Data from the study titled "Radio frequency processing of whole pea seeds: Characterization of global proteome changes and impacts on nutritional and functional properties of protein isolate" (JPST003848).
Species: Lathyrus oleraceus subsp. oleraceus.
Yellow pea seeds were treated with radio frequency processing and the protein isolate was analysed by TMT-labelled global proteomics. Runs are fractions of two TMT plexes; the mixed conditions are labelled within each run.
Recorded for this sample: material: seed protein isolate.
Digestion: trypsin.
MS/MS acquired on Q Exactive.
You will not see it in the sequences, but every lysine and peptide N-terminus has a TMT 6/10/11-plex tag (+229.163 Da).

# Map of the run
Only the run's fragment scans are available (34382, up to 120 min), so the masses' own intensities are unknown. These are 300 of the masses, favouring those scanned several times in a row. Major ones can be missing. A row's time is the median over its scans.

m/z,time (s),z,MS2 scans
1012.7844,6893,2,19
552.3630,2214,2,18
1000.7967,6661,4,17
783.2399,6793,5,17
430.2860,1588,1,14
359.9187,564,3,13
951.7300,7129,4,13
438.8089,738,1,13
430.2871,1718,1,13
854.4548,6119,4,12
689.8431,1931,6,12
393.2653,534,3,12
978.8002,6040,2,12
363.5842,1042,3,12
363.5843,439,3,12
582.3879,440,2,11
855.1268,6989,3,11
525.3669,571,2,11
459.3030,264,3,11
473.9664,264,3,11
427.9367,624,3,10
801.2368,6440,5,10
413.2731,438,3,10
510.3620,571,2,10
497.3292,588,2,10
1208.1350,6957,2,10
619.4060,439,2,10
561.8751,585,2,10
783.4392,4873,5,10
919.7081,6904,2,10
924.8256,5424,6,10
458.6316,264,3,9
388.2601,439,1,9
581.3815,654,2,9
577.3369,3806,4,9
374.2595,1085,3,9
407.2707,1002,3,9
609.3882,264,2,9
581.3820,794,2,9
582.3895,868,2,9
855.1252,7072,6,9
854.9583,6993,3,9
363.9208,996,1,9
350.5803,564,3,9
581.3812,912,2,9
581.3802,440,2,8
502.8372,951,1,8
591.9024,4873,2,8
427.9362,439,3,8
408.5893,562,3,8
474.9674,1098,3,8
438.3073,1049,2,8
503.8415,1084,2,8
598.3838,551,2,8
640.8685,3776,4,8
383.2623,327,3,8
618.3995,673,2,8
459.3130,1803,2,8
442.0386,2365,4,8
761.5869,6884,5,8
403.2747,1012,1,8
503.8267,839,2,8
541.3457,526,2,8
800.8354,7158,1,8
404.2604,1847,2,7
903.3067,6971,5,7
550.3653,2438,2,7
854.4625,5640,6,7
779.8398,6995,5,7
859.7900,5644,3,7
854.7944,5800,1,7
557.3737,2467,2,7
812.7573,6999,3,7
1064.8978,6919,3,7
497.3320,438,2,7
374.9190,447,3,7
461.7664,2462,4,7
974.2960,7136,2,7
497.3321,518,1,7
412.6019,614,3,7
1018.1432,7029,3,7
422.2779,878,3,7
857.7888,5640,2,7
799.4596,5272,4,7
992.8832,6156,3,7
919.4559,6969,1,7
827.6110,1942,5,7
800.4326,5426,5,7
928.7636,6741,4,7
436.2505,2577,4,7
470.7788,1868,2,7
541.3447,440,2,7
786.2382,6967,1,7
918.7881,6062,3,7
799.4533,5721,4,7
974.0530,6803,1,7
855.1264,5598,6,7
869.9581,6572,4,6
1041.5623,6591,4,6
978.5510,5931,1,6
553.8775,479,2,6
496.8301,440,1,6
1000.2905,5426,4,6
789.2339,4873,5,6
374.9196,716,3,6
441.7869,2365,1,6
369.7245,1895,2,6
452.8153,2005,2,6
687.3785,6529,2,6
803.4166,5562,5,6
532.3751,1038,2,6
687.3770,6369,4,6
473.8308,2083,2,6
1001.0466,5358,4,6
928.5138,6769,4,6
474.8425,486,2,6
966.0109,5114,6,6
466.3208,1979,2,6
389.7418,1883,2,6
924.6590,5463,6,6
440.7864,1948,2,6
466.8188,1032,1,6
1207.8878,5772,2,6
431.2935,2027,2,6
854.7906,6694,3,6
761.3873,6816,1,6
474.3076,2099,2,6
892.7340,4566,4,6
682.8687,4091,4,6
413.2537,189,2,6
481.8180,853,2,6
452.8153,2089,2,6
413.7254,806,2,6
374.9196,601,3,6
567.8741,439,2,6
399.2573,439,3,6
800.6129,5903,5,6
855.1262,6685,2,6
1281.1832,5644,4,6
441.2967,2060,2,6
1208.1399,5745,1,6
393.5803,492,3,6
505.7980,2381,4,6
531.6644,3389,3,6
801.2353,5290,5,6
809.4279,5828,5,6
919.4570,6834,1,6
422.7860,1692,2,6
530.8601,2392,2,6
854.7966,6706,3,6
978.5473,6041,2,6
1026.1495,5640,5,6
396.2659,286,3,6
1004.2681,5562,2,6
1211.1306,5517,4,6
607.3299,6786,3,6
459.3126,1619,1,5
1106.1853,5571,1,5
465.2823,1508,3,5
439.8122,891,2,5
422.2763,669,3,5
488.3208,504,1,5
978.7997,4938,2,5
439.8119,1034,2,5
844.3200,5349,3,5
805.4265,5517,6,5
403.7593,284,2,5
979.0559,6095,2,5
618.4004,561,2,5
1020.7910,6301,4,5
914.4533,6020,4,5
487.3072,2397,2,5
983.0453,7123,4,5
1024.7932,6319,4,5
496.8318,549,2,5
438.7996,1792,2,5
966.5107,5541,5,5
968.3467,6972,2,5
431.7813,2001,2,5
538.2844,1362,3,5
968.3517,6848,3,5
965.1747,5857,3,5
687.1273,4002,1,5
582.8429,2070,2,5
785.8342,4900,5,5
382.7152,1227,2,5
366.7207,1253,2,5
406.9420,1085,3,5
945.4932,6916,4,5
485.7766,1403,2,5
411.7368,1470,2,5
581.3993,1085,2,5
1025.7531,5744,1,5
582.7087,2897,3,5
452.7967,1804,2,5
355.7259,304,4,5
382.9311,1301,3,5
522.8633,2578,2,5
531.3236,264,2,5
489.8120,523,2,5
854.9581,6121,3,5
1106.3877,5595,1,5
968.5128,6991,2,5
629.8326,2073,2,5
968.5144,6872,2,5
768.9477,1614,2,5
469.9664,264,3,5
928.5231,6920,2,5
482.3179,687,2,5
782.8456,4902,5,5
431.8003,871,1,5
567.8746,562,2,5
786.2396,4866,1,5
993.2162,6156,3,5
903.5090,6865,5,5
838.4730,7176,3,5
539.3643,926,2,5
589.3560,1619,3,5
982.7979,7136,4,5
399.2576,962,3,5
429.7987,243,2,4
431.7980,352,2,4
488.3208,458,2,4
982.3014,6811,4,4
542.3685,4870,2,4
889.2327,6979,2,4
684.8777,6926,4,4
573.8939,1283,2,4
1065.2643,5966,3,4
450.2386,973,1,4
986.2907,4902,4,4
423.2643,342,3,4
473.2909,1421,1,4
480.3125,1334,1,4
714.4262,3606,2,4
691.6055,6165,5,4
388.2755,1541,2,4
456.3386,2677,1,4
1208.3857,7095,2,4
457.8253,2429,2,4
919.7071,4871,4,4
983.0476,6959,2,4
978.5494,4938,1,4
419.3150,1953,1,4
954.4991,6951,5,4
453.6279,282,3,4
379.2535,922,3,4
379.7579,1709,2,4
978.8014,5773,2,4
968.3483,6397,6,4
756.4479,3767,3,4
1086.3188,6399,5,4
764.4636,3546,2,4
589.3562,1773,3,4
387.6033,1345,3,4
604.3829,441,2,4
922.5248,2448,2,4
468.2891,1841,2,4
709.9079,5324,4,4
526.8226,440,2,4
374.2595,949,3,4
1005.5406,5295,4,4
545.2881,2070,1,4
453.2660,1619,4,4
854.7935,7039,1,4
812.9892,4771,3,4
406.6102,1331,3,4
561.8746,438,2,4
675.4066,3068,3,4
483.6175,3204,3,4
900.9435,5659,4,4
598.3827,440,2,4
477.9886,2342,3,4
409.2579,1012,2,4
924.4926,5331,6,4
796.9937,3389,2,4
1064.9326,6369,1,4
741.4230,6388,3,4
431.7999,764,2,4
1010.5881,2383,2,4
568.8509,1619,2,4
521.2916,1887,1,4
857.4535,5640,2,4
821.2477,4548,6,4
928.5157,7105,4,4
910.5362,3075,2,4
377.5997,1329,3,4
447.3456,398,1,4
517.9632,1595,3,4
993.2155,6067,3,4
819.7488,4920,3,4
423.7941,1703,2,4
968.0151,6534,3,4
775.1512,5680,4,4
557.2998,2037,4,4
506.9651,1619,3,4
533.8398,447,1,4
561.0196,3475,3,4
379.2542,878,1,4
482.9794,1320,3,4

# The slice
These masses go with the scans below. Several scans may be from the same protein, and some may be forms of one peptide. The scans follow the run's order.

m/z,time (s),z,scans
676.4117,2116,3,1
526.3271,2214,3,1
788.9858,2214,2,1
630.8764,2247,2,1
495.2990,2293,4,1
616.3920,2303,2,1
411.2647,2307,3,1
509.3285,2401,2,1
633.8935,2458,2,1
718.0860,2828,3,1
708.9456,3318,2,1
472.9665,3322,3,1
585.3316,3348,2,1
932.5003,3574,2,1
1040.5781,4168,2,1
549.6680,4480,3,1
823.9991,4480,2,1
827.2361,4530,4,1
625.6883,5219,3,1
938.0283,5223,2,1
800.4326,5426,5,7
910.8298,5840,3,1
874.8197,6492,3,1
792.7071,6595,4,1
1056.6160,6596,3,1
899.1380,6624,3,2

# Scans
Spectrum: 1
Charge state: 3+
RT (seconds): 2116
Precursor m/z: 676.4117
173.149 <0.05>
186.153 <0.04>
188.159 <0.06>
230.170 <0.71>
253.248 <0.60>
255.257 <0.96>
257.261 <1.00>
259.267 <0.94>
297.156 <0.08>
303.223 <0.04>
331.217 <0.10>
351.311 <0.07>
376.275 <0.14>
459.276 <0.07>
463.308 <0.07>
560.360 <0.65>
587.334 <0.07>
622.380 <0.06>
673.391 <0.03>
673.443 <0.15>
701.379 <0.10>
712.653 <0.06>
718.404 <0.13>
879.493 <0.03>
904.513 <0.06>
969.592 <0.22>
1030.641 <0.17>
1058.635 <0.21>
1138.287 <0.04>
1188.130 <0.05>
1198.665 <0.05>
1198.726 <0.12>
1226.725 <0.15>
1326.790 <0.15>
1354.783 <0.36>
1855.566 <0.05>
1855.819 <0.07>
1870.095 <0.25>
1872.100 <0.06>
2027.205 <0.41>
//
Best match: TQQNKPAQLPSK
Certainty: 0.99
Peaks accounted for: 230.170 = whole tag; 297.156 = int(PAQ); 303.223 = a1; 331.217 = b1; 376.275 = y1; 459.276 = b2; 463.308 = y2; 560.360 = y3; 587.334 = b3; 673.443 = y4; 701.379 = b4; 969.592 = y7; 1030.641 = a5; 1058.635 = b5; 1198.726 = a7; 1226.725 = b7; 1326.790 = a8; 1354.783 = b8

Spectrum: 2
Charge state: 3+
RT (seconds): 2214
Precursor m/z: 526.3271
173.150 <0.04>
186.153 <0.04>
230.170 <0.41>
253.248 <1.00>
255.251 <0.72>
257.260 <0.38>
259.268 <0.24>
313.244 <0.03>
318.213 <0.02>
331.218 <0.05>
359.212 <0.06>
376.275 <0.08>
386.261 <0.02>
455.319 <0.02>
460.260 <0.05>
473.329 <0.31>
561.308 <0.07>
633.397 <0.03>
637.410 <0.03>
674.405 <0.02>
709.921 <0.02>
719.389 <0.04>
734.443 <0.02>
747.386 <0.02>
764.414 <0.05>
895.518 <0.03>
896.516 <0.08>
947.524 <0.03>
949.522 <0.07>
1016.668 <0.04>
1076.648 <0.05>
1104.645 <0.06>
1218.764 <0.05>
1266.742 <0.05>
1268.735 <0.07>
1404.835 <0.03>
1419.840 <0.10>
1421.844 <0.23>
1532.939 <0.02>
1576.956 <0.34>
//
Best match: ETTWKPK
Certainty: 0.99
Peaks accounted for: 230.170 = whole tag; 331.218 = a1; 359.212 = b1; 376.275 = y1; 455.319 = y2-18; 460.260 = b2; 473.329 = y2; 561.308 = b3; 719.389 = a4; 747.386 = b4; 1016.668 = y4; 1076.648 = a5; 1104.645 = b5; 1218.764 = y6; 1576.956 = precursor

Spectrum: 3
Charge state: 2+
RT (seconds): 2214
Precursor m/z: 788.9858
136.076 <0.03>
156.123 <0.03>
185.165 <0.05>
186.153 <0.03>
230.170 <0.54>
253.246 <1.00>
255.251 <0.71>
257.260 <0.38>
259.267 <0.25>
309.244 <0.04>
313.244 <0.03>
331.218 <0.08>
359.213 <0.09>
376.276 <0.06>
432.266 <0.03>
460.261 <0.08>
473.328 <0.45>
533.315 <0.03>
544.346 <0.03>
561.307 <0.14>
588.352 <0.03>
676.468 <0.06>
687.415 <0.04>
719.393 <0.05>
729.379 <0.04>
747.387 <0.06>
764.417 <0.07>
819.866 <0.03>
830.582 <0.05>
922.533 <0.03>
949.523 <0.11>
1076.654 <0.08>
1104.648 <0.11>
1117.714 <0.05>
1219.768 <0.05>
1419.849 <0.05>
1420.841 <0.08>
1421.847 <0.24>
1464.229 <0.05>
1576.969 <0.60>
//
The same neutral mass as scan 2, at another charge and at about the same time. The peaks in common include scan 2's b1, b2, b3, b4, b5, y1 and y2.
Best match: ETTWKPK
Certainty: 0.99
Peaks accounted for: 230.170 = whole tag; 331.218 = a1; 359.213 = b1; 376.276 = y1; 432.266 = a2; 460.261 = b2; 473.328 = y2; 533.315 = a3; 561.307 = b3; 719.393 = a4; 729.379 = b4-18; 747.387 = b4; 830.582 = y3; 1076.654 = a5; 1104.648 = b5; 1117.714 = y5; 1576.969 = precursor

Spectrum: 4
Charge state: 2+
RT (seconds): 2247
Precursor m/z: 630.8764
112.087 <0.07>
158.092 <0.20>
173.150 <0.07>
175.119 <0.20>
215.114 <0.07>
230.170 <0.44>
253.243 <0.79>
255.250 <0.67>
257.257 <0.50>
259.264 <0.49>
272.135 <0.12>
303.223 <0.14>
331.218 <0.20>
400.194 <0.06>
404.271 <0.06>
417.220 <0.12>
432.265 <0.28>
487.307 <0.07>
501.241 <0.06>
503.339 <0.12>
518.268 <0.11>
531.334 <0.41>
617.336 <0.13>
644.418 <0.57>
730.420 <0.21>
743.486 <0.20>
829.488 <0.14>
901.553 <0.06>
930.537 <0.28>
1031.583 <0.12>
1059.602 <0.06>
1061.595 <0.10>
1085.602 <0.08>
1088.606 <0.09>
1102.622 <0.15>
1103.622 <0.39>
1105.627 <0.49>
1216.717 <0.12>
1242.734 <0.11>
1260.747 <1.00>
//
Best match: TTVLVTGAGGR
Certainty: 0.99
Peaks accounted for: 112.087 = immonium R-17; 158.092 = y1-17; 175.119 = y1; 215.114 = y2-17; 230.170 = whole tag; 272.135 = y3-17; 303.223 = a1; 331.218 = b1; 400.194 = y5-17; 404.271 = a2; 417.220 = y5; 432.265 = b2; 501.241 = y6-17; 503.339 = a3; 518.268 = y6; 531.334 = b3; 617.336 = y7; 644.418 = b4; 730.420 = y8; 743.486 = b5; 829.488 = y9; 901.553 = b7; 930.537 = y10; 1260.747 = precursor

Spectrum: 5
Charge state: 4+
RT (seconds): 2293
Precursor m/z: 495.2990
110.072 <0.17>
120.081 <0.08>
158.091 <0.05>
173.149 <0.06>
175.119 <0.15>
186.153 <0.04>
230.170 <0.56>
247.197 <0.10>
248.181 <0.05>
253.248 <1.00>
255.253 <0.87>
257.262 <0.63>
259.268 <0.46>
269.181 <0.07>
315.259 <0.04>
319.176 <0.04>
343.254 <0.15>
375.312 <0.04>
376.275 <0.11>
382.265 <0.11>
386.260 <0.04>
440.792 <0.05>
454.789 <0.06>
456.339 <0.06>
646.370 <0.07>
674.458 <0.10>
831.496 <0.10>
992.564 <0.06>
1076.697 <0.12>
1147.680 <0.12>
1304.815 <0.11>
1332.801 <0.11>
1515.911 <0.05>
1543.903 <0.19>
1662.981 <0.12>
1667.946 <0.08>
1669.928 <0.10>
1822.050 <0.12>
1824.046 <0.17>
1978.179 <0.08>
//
Best match: EKDGSKPNFLR
Certainty: 0.90
Peaks accounted for: 120.081 = immonium F; 158.091 = y1-17; 175.119 = y1; 230.170 = whole tag; 646.370 = y5; 831.496 = b3; 1147.680 = y8; 1304.815 = a6; 1332.801 = b6; 1515.911 = a8; 1543.903 = b8; 1978.179 = precursor

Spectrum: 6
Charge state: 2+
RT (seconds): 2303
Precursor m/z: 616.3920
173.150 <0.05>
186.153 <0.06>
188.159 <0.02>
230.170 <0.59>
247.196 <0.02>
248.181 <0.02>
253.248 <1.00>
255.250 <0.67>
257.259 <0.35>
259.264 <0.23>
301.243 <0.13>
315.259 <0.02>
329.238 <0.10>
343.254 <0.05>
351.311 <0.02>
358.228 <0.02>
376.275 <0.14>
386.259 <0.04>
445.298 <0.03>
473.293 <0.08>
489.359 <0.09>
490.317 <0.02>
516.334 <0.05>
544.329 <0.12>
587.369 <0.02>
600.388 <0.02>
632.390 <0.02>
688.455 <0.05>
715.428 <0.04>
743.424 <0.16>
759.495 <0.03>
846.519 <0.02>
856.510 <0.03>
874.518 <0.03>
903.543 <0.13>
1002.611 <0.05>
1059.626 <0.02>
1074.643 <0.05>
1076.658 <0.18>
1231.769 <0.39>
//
Best match: VGSAAQLK
Certainty: 0.65
Alternatives: VGSAAQIK (0.35)
Peaks accounted for under the best match: 230.170 = whole tag; 301.243 = a1; 329.238 = b1; 376.275 = y1; 386.259 = b2; 445.298 = a3; 473.293 = b3; 489.359 = y2; 516.334 = a4; 544.329 = b4; 600.388 = y3-17; 688.455 = y4; 715.428 = a6; 743.424 = b6; 759.495 = y5; 846.519 = y6; 856.510 = b7; 903.543 = y7; 1231.769 = precursor

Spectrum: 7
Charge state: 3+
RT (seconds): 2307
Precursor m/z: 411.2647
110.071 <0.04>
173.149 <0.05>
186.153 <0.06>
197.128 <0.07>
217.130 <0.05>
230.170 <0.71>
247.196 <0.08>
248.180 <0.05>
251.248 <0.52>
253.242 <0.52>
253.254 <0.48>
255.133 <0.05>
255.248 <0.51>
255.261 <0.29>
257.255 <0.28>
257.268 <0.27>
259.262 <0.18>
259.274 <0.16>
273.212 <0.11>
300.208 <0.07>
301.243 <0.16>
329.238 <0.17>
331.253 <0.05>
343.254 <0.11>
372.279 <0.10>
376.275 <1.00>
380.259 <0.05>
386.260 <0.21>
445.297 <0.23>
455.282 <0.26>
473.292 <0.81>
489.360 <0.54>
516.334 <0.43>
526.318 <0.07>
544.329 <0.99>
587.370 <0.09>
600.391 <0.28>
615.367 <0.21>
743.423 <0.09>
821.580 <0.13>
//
Best match: VGSAAQLK
Certainty: 0.65
Alternatives: VGSAAQIK (0.35)
Peaks accounted for under the best match: 230.170 = whole tag; 301.243 = a1; 329.238 = b1; 376.275 = y1; 386.260 = b2; 445.297 = a3; 455.282 = b3-18; 473.292 = b3; 489.360 = y2; 516.334 = a4; 526.318 = b4-18; 544.329 = b4; 587.370 = a5; 600.391 = y3-17; 615.367 = b5; 743.423 = b6

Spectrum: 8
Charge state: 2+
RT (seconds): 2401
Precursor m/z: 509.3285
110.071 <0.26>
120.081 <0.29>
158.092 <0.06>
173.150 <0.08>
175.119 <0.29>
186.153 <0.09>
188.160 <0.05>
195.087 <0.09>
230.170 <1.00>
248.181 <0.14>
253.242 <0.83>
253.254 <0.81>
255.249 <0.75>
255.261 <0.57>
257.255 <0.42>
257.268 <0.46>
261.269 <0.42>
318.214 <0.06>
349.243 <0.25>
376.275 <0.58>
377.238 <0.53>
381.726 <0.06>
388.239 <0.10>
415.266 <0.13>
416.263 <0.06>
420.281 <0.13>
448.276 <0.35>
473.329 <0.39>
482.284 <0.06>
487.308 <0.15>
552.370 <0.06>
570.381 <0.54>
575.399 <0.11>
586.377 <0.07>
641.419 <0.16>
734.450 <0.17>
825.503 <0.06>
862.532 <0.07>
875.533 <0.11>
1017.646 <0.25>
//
Best match: unassigned

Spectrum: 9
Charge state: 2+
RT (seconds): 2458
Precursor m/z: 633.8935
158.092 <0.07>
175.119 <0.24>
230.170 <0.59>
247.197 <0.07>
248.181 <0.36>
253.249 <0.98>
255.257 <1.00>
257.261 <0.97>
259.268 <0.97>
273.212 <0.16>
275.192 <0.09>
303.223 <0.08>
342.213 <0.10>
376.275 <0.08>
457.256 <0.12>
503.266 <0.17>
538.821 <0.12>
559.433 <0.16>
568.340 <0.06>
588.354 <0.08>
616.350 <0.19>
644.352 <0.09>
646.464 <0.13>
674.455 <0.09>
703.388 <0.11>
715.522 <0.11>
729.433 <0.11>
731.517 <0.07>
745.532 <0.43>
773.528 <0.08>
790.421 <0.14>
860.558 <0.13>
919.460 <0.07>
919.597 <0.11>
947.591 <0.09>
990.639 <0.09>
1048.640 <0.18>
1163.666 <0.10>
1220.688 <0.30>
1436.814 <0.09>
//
Best match: TGQLVYK
Certainty: 0.30
Alternatives: TGQIVYK (0.30)
Peaks accounted for under the best match: 230.170 = whole tag; 303.223 = a1; 376.275 = y1

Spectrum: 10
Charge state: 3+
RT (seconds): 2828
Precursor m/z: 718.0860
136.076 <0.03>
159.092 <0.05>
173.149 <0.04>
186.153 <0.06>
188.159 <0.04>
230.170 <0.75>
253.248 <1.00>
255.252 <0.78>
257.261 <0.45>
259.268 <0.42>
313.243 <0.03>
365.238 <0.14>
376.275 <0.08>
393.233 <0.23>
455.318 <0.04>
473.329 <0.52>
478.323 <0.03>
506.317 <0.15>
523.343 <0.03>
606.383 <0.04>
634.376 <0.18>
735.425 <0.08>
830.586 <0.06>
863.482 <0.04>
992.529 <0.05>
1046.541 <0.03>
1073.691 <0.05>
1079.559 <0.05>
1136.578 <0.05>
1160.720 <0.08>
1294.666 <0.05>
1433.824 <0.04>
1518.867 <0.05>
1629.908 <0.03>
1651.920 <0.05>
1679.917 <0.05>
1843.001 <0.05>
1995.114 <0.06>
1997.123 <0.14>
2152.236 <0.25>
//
Best match: YLQTQESGWKPK
Certainty: 0.99
Peaks accounted for: 136.076 = immonium Y; 159.092 = immonium W; 230.170 = whole tag; 365.238 = a1; 376.275 = y1; 393.233 = b1; 455.318 = y2-18; 473.329 = y2; 478.323 = a2; 506.317 = b2; 606.383 = a3; 634.376 = b3; 735.425 = b4; 830.586 = y3; 863.482 = b5; 992.529 = b6; 1073.691 = y5; 1079.559 = b7; 1136.578 = b8; 1160.720 = y6; 1518.867 = y9; 1629.908 = y10-17; 1651.920 = a10; 1679.917 = b10; 2152.236 = precursor

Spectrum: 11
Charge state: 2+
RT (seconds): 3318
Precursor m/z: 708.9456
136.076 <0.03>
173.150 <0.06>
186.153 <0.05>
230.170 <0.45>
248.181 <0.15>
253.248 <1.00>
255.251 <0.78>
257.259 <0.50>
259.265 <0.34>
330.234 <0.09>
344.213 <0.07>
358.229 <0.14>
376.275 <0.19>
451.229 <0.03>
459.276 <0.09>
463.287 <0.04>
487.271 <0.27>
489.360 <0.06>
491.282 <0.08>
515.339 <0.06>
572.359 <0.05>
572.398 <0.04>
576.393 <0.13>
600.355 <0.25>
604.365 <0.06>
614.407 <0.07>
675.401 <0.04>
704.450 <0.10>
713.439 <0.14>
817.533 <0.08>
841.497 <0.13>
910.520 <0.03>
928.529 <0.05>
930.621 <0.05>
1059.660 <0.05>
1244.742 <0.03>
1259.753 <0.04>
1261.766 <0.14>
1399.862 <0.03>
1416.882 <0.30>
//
Best match: QELLQSLK
Certainty: 0.99
Peaks accounted for: 230.170 = whole tag; 330.234 = a1; 344.213 = y4-17^2; 358.229 = b1; 376.275 = y1; 459.276 = a2; 487.271 = b2; 489.360 = y2; 572.359 = a3; 576.393 = y3; 600.355 = b3; 704.450 = y4; 713.439 = b4; 817.533 = y5; 841.497 = b5; 910.520 = b6-18; 928.529 = b6; 930.621 = y6; 1059.660 = y7; 1416.882 = precursor

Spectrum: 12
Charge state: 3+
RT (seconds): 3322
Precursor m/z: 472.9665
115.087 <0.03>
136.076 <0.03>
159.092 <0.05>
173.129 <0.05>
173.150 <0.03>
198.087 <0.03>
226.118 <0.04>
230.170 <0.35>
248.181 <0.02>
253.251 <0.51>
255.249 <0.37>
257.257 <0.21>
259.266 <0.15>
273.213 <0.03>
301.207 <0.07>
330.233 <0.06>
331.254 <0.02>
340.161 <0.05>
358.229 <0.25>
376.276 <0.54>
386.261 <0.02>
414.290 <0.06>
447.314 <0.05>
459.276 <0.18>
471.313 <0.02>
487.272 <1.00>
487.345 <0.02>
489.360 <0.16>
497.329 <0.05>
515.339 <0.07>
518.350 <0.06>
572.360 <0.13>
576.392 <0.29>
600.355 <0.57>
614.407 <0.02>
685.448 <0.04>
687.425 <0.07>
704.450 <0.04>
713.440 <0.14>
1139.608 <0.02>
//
Same neutral mass as scan 11, in a different charge state and at about the same time. Shared peaks include scan 11's b1, b2, b3, b4, y1, y2, y3 and y4.
Best match: QELLQSLK
Certainty: 0.99
Peaks accounted for: 230.170 = whole tag; 330.233 = a1; 358.229 = b1; 376.276 = y1; 459.276 = a2; 487.272 = b2; 489.360 = y2; 572.360 = a3; 576.392 = y3; 600.355 = b3; 685.448 = a4; 687.425 = y4-17; 704.450 = y4; 713.440 = b4

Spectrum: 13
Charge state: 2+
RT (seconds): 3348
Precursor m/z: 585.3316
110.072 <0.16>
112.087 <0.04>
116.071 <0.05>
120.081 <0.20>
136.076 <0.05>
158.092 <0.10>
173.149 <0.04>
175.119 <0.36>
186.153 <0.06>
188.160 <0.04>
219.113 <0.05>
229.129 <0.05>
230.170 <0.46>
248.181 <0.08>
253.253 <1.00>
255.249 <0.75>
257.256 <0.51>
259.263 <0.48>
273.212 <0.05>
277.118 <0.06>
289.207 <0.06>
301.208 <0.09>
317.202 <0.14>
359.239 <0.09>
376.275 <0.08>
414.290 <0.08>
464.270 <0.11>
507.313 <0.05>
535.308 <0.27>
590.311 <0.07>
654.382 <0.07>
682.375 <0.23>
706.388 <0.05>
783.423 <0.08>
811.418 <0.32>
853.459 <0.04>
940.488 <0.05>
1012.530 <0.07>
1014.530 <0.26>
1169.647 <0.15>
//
Best match: SFAFELAR
Certainty: 0.99
Peaks accounted for: 112.087 = immonium R-17; 120.081 = immonium F; 158.092 = y1-17; 175.119 = y1; 229.129 = y2-17; 230.170 = whole tag; 289.207 = a1; 317.202 = b1; 359.239 = y3; 464.270 = b2; 507.313 = a3; 535.308 = b3; 654.382 = a4; 682.375 = b4; 706.388 = y6; 783.423 = a5; 811.418 = b5; 853.459 = y7; 1169.647 = precursor

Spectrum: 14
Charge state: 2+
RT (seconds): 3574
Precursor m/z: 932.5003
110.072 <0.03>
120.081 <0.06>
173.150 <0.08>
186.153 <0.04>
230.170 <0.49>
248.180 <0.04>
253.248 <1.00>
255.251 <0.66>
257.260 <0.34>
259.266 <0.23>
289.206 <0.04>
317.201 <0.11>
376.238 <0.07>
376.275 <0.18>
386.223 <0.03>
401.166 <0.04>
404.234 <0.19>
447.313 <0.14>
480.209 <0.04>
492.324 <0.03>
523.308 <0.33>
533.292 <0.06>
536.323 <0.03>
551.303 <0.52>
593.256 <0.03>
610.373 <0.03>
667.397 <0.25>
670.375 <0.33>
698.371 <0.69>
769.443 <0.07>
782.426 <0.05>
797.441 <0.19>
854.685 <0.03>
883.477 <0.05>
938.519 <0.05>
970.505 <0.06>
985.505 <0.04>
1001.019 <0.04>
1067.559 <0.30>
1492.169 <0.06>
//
Best match: SSFFVPSTDGYAK
Certainty: 0.99
Peaks accounted for: 120.081 = immonium F; 230.170 = whole tag; 289.206 = a1; 317.201 = b1; 376.238 = a2; 376.275 = y1; 386.223 = b2-18; 401.166 = int(PSTD); 404.234 = b2; 447.313 = y2; 523.308 = a3; 533.292 = b3-18; 551.303 = b3; 610.373 = y3; 667.397 = y4; 670.375 = a4; 698.371 = b4; 769.443 = a5; 782.426 = y5; 797.441 = b5; 883.477 = y6; 970.505 = y7; 1067.559 = y8

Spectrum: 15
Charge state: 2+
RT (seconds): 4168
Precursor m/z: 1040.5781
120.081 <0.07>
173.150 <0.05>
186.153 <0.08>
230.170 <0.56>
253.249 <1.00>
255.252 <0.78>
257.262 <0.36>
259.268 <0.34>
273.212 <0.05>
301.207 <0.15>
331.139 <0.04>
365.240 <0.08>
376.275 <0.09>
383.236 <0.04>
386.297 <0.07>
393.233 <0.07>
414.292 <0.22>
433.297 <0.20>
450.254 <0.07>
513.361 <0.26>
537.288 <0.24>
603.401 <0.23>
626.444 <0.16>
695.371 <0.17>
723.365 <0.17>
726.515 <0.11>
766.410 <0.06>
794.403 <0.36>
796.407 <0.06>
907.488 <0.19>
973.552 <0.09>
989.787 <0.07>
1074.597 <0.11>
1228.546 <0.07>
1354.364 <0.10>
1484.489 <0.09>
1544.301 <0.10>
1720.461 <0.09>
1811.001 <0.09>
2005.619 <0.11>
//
Best match: YGSWALVTGPTDGIGK
Certainty: 0.99
Peaks accounted for: 230.170 = whole tag; 331.139 = int(GSW); 365.240 = a1; 376.275 = y1; 393.233 = b1; 433.297 = y2; 450.254 = b2; 537.288 = b3; 603.401 = y4; 695.371 = a4; 723.365 = b4; 766.410 = a5; 794.403 = b5; 907.488 = b6; 973.552 = y8; 1074.597 = y9

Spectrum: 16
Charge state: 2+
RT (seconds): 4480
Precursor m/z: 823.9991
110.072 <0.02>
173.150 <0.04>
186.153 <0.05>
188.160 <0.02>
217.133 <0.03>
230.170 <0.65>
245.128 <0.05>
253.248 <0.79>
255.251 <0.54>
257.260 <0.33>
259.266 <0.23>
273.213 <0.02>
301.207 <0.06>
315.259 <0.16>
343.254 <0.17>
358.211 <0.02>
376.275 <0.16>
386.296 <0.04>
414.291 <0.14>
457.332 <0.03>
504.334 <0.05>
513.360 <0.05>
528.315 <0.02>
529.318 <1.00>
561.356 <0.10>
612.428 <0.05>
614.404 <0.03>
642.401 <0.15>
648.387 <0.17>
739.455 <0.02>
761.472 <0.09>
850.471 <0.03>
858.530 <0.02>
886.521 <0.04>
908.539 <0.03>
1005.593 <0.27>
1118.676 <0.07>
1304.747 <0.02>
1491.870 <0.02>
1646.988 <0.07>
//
Best match: IADIPFLSGQK
Certainty: 0.99
Peaks accounted for: 217.133 = int(PF-28); 230.170 = whole tag; 245.128 = int(PF); 315.259 = a1; 343.254 = b1; 358.211 = int(IPF); 376.275 = y1; 386.296 = a2; 414.291 = b2; 504.334 = y2; 529.318 = b3; 561.356 = y3; 614.404 = a4; 642.401 = b4; 648.387 = y4; 739.455 = b5; 761.472 = y5; 858.530 = a6; 886.521 = b6; 908.539 = y6; 1005.593 = y7; 1118.676 = y8; 1304.747 = y10; 1646.988 = precursor

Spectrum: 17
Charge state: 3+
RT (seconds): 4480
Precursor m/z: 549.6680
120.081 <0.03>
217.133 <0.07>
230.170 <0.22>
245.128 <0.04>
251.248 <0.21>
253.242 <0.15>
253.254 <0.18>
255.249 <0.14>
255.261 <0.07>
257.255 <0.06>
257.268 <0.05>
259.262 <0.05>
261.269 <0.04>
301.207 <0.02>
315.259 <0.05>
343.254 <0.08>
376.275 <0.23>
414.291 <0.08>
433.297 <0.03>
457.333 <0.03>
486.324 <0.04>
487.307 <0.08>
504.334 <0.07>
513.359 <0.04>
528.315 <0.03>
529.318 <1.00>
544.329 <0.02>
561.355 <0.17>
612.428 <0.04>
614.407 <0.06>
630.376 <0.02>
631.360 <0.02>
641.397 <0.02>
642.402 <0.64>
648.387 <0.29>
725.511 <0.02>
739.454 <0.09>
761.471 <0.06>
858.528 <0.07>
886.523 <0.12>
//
The same neutral mass as scan 16, in a different charge state and at about the same time. Shared peaks include that scan's b4, b5, b6, y1, y2, y3, y4 and y5.
Best match: IADIPFLSGQK
Certainty: 0.99
Peaks accounted for: 120.081 = immonium F; 217.133 = int(PF-28); 230.170 = whole tag; 245.128 = int(PF); 315.259 = a1; 343.254 = b1; 376.275 = y1; 414.291 = b2; 486.324 = y2-18; 487.307 = y2-17; 504.334 = y2; 529.318 = b3; 544.329 = y3-17; 561.355 = y3; 614.407 = a4; 630.376 = y4-18; 631.360 = y4-17; 642.402 = b4; 648.387 = y4; 739.454 = b5; 761.471 = y5; 858.528 = a6; 886.523 = b6

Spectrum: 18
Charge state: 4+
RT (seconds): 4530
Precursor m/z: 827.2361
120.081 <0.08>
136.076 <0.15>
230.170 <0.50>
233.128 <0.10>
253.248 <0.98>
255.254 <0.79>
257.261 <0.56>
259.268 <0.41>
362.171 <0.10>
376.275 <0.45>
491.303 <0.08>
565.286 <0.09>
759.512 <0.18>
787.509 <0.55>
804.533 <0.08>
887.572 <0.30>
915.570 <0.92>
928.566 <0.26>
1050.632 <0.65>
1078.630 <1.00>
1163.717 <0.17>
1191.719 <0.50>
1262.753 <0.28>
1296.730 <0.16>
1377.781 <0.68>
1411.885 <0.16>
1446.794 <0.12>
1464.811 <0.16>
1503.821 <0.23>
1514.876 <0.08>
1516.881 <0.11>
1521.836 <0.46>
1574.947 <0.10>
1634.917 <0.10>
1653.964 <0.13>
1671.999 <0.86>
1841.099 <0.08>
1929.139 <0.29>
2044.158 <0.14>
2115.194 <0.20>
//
Best match: KAEQYLADSGLPYTIIRPGGLLDK
Certainty: 0.99
Peaks accounted for: 136.076 = immonium Y; 230.170 = whole tag; 362.171 = int(PYT); 376.275 = y1; 491.303 = y2; 759.512 = a3; 787.509 = b3; 887.572 = a4; 915.570 = b4; 928.566 = y7; 1050.632 = a5; 1078.630 = b5; 1163.717 = a6; 1191.719 = b6; 1262.753 = b7; 1377.781 = b8; 1411.885 = y11; 1446.794 = b9-18; 1464.811 = b9; 1503.821 = b10-18; 1521.836 = b10; 1574.947 = y12; 1634.917 = b11; 1671.999 = y13; 1929.139 = y16; 2044.158 = y17; 2115.194 = y18

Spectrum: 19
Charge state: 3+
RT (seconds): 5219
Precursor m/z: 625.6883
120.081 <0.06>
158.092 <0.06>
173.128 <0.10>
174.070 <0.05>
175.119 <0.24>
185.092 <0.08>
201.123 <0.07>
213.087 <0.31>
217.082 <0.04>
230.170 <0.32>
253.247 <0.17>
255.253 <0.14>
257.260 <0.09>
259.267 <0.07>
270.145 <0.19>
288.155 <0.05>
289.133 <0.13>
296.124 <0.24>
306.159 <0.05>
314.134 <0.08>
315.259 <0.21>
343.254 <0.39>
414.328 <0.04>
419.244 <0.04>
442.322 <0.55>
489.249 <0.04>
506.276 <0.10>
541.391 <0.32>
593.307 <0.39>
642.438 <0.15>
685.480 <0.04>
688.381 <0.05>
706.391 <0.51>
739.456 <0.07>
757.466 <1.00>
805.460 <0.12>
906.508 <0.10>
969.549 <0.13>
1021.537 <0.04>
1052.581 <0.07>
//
Best match: IVVTDPDTVLSSLMR
Certainty: 0.99
Peaks accounted for: 158.092 = y1-17; 173.128 = int(VT-28); 175.119 = y1; 185.092 = int(DP-28); 201.123 = int(VT); 213.087 = int(DP); 217.082 = int(TD); 230.170 = whole tag; 288.155 = y5-18^2; 289.133 = y2-17; 296.124 = int(TDP-18); 306.159 = y2; 314.134 = int(TDP); 315.259 = a1; 343.254 = b1; 414.328 = a2; 419.244 = y3; 442.322 = b2; 489.249 = y4-17; 506.276 = y4; 541.391 = b3; 593.307 = y5; 642.438 = b4; 688.381 = y6-18; 706.391 = y6; 739.456 = b5-18; 757.466 = b5; 805.460 = y7; 906.508 = y8; 969.549 = b7; 1021.537 = y9; 1052.581 = b8-18

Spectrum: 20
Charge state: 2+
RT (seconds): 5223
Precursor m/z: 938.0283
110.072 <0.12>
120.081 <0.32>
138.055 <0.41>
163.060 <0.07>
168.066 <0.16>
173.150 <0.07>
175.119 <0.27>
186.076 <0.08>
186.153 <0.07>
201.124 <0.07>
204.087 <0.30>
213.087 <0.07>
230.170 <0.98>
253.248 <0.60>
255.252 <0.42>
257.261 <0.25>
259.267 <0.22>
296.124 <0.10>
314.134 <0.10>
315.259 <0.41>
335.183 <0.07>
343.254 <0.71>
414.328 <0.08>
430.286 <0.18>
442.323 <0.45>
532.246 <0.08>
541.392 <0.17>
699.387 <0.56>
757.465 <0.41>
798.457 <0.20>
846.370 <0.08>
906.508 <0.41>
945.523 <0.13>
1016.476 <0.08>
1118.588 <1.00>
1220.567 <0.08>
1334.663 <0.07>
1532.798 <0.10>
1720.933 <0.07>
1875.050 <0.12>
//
The same neutral mass as scan 19, at another charge and at about the same time. Recurring here: that scan's b1, b2, b3, b5, y1 and y8.
Best match: IVVTDPDTVLSSLMR
Certainty: 0.90
Peaks accounted for: 175.119 = y1; 201.124 = int(VT); 213.087 = int(DP); 230.170 = whole tag; 296.124 = int(TDP-18); 314.134 = int(TDP); 315.259 = a1; 343.254 = b1; 414.328 = a2; 442.323 = b2; 541.392 = b3; 757.465 = b5; 906.508 = y8; 1118.588 = y10; 1334.663 = y12; 1532.798 = y14; 1875.050 = precursor

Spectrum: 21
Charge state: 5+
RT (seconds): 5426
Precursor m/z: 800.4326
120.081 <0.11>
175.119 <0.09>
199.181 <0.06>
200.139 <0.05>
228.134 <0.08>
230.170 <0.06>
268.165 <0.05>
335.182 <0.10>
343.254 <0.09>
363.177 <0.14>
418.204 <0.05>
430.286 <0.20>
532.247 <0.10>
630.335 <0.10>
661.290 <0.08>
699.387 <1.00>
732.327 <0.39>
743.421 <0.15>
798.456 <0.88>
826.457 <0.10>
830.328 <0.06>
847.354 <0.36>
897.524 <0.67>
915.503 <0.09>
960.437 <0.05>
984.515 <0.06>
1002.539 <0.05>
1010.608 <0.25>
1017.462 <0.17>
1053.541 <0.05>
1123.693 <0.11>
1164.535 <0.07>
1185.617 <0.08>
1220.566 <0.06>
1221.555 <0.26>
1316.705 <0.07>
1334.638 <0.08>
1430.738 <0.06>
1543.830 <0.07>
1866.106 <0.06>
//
Best match: no confident match
Part of the spectrum fits: LSPGDVVIIPAGHPVAITASSNLNLLGFGINAENNER [z=5] - 175.119 = y1; 418.204 = y3; 430.286 = b2; 532.247 = y4; 661.290 = y5; 699.387 = b5; 732.327 = y6; 798.456 = b6; 897.524 = b7; 1010.608 = b8; 1123.693 = b9; 1220.566 = y11; 1866.106 = b17

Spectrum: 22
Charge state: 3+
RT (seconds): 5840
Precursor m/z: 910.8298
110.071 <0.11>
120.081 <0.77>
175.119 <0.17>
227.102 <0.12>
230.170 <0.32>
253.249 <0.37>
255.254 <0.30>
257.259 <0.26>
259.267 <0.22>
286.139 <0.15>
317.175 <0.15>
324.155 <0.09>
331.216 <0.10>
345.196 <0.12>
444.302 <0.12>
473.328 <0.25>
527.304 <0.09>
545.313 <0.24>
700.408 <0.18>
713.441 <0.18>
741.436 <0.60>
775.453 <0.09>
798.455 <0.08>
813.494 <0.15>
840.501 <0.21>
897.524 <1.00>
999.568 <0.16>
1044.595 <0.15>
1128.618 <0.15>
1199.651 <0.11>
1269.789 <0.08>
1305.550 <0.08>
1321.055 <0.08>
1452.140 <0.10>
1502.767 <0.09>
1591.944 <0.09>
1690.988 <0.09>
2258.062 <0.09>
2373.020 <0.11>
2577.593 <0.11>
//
Best match: DISPVVGFLATDSAEWINGQIIR
Certainty: 0.99
Peaks accounted for: 120.081 = immonium F; 175.119 = y1; 230.170 = whole tag; 345.196 = b1; 527.304 = b3-18; 545.313 = b3; 700.408 = y6; 713.441 = a5; 741.436 = b5; 813.494 = y7; 840.501 = b6; 897.524 = b7; 999.568 = y8; 1044.595 = b8; 1128.618 = y9; 1199.651 = y10; 1502.767 = y13

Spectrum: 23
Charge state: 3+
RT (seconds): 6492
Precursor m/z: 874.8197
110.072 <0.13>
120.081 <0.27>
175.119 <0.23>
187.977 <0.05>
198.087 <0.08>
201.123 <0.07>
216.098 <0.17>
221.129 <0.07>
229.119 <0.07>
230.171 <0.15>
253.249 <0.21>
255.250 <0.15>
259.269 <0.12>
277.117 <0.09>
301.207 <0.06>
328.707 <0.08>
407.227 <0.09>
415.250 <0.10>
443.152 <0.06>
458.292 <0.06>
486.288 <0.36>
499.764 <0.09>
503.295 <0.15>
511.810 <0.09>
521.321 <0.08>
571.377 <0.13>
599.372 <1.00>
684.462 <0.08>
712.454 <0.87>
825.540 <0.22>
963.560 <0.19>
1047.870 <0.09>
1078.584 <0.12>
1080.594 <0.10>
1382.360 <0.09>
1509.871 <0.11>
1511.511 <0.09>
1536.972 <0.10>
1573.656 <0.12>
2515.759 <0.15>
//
Best match: ANALILNTFEDLDFSILSQIR
Certainty: 0.99
Peaks accounted for: 120.081 = immonium F; 175.119 = y1; 198.087 = int(NT-18); 201.123 = int(SI); 216.098 = int(NT); 229.119 = int(DL); 230.171 = whole tag; 277.117 = int(FE); 301.207 = b1; 415.250 = b2; 458.292 = a3; 486.288 = b3; 503.295 = y4; 571.377 = a4; 599.372 = b4; 684.462 = a5; 712.454 = b5; 825.540 = b6; 963.560 = y8; 1078.584 = y9

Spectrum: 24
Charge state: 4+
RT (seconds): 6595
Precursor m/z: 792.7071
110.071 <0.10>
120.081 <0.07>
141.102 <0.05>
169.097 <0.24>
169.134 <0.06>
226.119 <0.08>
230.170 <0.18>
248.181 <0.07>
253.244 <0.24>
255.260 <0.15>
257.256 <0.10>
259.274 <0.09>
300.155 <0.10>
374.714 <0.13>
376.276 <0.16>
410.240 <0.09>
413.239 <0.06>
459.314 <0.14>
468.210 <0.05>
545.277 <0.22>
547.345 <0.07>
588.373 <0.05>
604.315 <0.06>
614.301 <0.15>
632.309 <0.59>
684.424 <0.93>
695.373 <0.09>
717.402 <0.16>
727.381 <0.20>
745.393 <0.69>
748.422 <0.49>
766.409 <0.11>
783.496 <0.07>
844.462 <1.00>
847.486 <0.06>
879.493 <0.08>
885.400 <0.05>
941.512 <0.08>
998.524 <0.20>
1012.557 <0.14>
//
Best match: DAESIVPAIQGIDALIILTSAVPQM(ox)K
Certainty: 0.80
Alternatives: DAESIVPAIQGIDALIILTSAVP(ox)QMK (0.10)
Peaks accounted for under the best match: 141.102 = int(PA-28); 169.097 = int(PA); 226.119 = int(PQ); 230.170 = whole tag; 300.155 = int(IDA); 374.714 = y4^2; 376.276 = y1; 410.240 = int(PAIQ); 413.239 = int(IDAL); 459.314 = y2-64; 545.277 = b3; 604.315 = a4; 614.301 = b4-18; 632.309 = b4; 684.424 = y4-64; 717.402 = a5; 727.381 = b5-18; 745.393 = b5; 748.422 = y4; 783.496 = y5-64; 844.462 = b6; 847.486 = y5; 941.512 = b7; 1012.557 = b8

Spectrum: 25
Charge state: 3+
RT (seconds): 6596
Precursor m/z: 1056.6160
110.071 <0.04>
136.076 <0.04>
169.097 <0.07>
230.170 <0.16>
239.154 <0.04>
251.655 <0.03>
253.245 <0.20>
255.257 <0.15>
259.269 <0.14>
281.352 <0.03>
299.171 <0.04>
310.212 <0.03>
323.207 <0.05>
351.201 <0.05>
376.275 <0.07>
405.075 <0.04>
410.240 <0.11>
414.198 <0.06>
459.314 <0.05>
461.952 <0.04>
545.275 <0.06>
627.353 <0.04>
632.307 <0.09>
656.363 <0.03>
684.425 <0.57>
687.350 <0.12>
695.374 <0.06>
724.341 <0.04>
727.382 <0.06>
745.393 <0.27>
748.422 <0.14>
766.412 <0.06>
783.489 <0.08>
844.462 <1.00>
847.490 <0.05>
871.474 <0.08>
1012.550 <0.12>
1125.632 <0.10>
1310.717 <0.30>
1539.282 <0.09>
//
Best match: DAESIVPAIQGIDALIILTSAVPQM(ox)K
Certainty: 0.80
Alternatives: DAESIVPAIQGIDALIILTSAVP(ox)QMK (0.10)
Peaks accounted for under the best match: 169.097 = int(PA); 230.170 = whole tag; 299.171 = int(IQG); 310.212 = int(IVP); 376.275 = y1; 410.240 = int(PAIQ); 414.198 = int(QGID); 459.314 = y2-64; 545.275 = b3; 632.307 = b4; 684.425 = y4-64; 727.382 = b5-18; 745.393 = b5; 748.422 = y4; 783.489 = y5-64; 844.462 = b6; 847.490 = y5; 1012.550 = b8; 1125.632 = b9; 1310.717 = b11

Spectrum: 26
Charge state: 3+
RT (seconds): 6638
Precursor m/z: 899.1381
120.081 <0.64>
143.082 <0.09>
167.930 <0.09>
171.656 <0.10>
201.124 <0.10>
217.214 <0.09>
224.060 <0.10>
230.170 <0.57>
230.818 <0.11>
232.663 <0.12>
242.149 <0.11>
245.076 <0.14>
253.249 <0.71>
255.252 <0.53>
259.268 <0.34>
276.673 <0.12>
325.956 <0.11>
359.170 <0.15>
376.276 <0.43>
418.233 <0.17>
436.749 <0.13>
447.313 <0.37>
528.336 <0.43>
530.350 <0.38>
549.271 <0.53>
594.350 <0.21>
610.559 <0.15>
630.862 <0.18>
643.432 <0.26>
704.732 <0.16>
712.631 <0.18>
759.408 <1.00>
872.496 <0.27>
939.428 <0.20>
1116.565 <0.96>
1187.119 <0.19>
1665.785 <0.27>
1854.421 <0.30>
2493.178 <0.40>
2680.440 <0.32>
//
Best match: MGMPLLEDVVQSMEQAIM(ox)AK
Certainty: 0.90
Peaks accounted for: 230.170 = whole tag; 376.276 = y1; 418.233 = b2; 447.313 = y2; 530.350 = y3-64; 549.271 = b3; 594.350 = y3; 643.432 = y4-64; 759.408 = b5; 872.496 = b6; 1116.565 = b8

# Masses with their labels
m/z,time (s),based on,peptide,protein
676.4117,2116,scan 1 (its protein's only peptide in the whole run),TQQNKPAQLPSK,Hyaluronan/mRNA-binding protein domain-containing protein (A0A9D4XWH1) (rests on one peptide)
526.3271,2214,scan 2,ETTWKPK,Calnexin homolog (O82709)
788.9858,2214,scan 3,ETTWKPK,Calnexin homolog (O82709)
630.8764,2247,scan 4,TTVLVTGAGGR,NAD(P)-binding domain-containing protein (A0A9D5A2H6)
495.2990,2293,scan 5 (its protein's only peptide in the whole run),EKDGSKPNFLR,TIC55 (rests on one peptide)
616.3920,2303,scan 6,VGSAAQLK (I or L uncertain),ATPA
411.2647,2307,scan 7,VGSAAQLK (I or L uncertain),ATPA
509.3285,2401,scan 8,no label,-
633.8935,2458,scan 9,TGQLVYK (only a guess),"NAD(P)-binding domain-containing protein (A0A9D5A2H6), if the peptide is right"
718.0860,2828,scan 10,YLQTQESGWKPK,Calnexin homolog (O82709)
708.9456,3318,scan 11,QELLQSLK,ATPA
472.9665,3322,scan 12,QELLQSLK,ATPA
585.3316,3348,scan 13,SFAFELAR,Very-long-chain 3-oxoacyl-CoA reductase 1 (A0A9D4WR45)
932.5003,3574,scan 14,SSFFVPSTDGYAK,Very-long-chain 3-oxoacyl-CoA reductase 1 (A0A9D4WR45)
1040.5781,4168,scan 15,YGSWALVTGPTDGIGK,Very-long-chain 3-oxoacyl-CoA reductase 1 (A0A9D4WR45)
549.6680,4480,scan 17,IADIPFLSGQK,a variant or close relative of Calnexin homolog (O82709)
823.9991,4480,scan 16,IADIPFLSGQK,a variant or close relative of Calnexin homolog (O82709)
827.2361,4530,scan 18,KAEQYLADSGLPYTIIRPGGLLDK,NAD(P)-binding domain-containing protein (A0A9D5A2H6)
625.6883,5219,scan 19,IVVTDPDTVLSSLMR,Multiple inositol polyphosphate phosphatase 1 (A0A9D4WTP7)
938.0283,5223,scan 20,IVVTDPDTVLSSLMR,Multiple inositol polyphosphate phosphatase 1 (A0A9D4WTP7)
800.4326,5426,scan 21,no label,-
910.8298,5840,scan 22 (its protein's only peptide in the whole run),DISPVVGFLATDSAEWINGQIIR,Short-chain type dehydrogenase/reductase (A0A9D4XSM7) (rests on one peptide)
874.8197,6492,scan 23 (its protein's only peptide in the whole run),ANALILNTFEDLDFSILSQIR,Glycosyltransferase (A0A9D5BAL8) (rests on one peptide)
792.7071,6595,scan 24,DAESIVPAIQGIDALIILTSAVPQM(ox)K (site uncertain),NAD(P)-binding domain-containing protein (A0A9D5A2H6)
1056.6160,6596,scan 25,DAESIVPAIQGIDALIILTSAVPQM(ox)K (site uncertain),NAD(P)-binding domain-containing protein (A0A9D5A2H6)
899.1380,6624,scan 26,MGMPLLEDVVQSMEQAIM(ox)AK,Multiple inositol polyphosphate phosphatase 1 (A0A9D4WTP7)

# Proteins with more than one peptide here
- Scans 2, 3, 10, 16 and 17: 3 peptides of Calnexin homolog (O82709) or of its close relatives.
- Scans 4, 18, 24 and 25: 3 peptides of NAD(P)-binding domain-containing protein (KIW84_076528, A0A9D5A2H6). These scans cover residues 36-46, 90-115 and 188-211 of its 284 residues. Scan 9 may belong here too.
- Scans 6, 7, 11 and 12: 2 peptides of ATP synthase subunit alpha, mitochondrial (ATPA, P05493). These scans cover residues 377-384 and 477-484 of its 507 residues.
- Scans 13, 14 and 15: 3 peptides of Very-long-chain 3-oxoacyl-CoA reductase 1 (KIW84_052811, A0A9D4WR45). These scans cover residues 52-75 and 251-263 of its 320 residues.
- Scans 19, 20 and 26: 2 peptides of Multiple inositol polyphosphate phosphatase 1 (KIW84_053807, A0A9D4WTP7). These scans cover residues 148-162 and 645-664 of its 833 residues.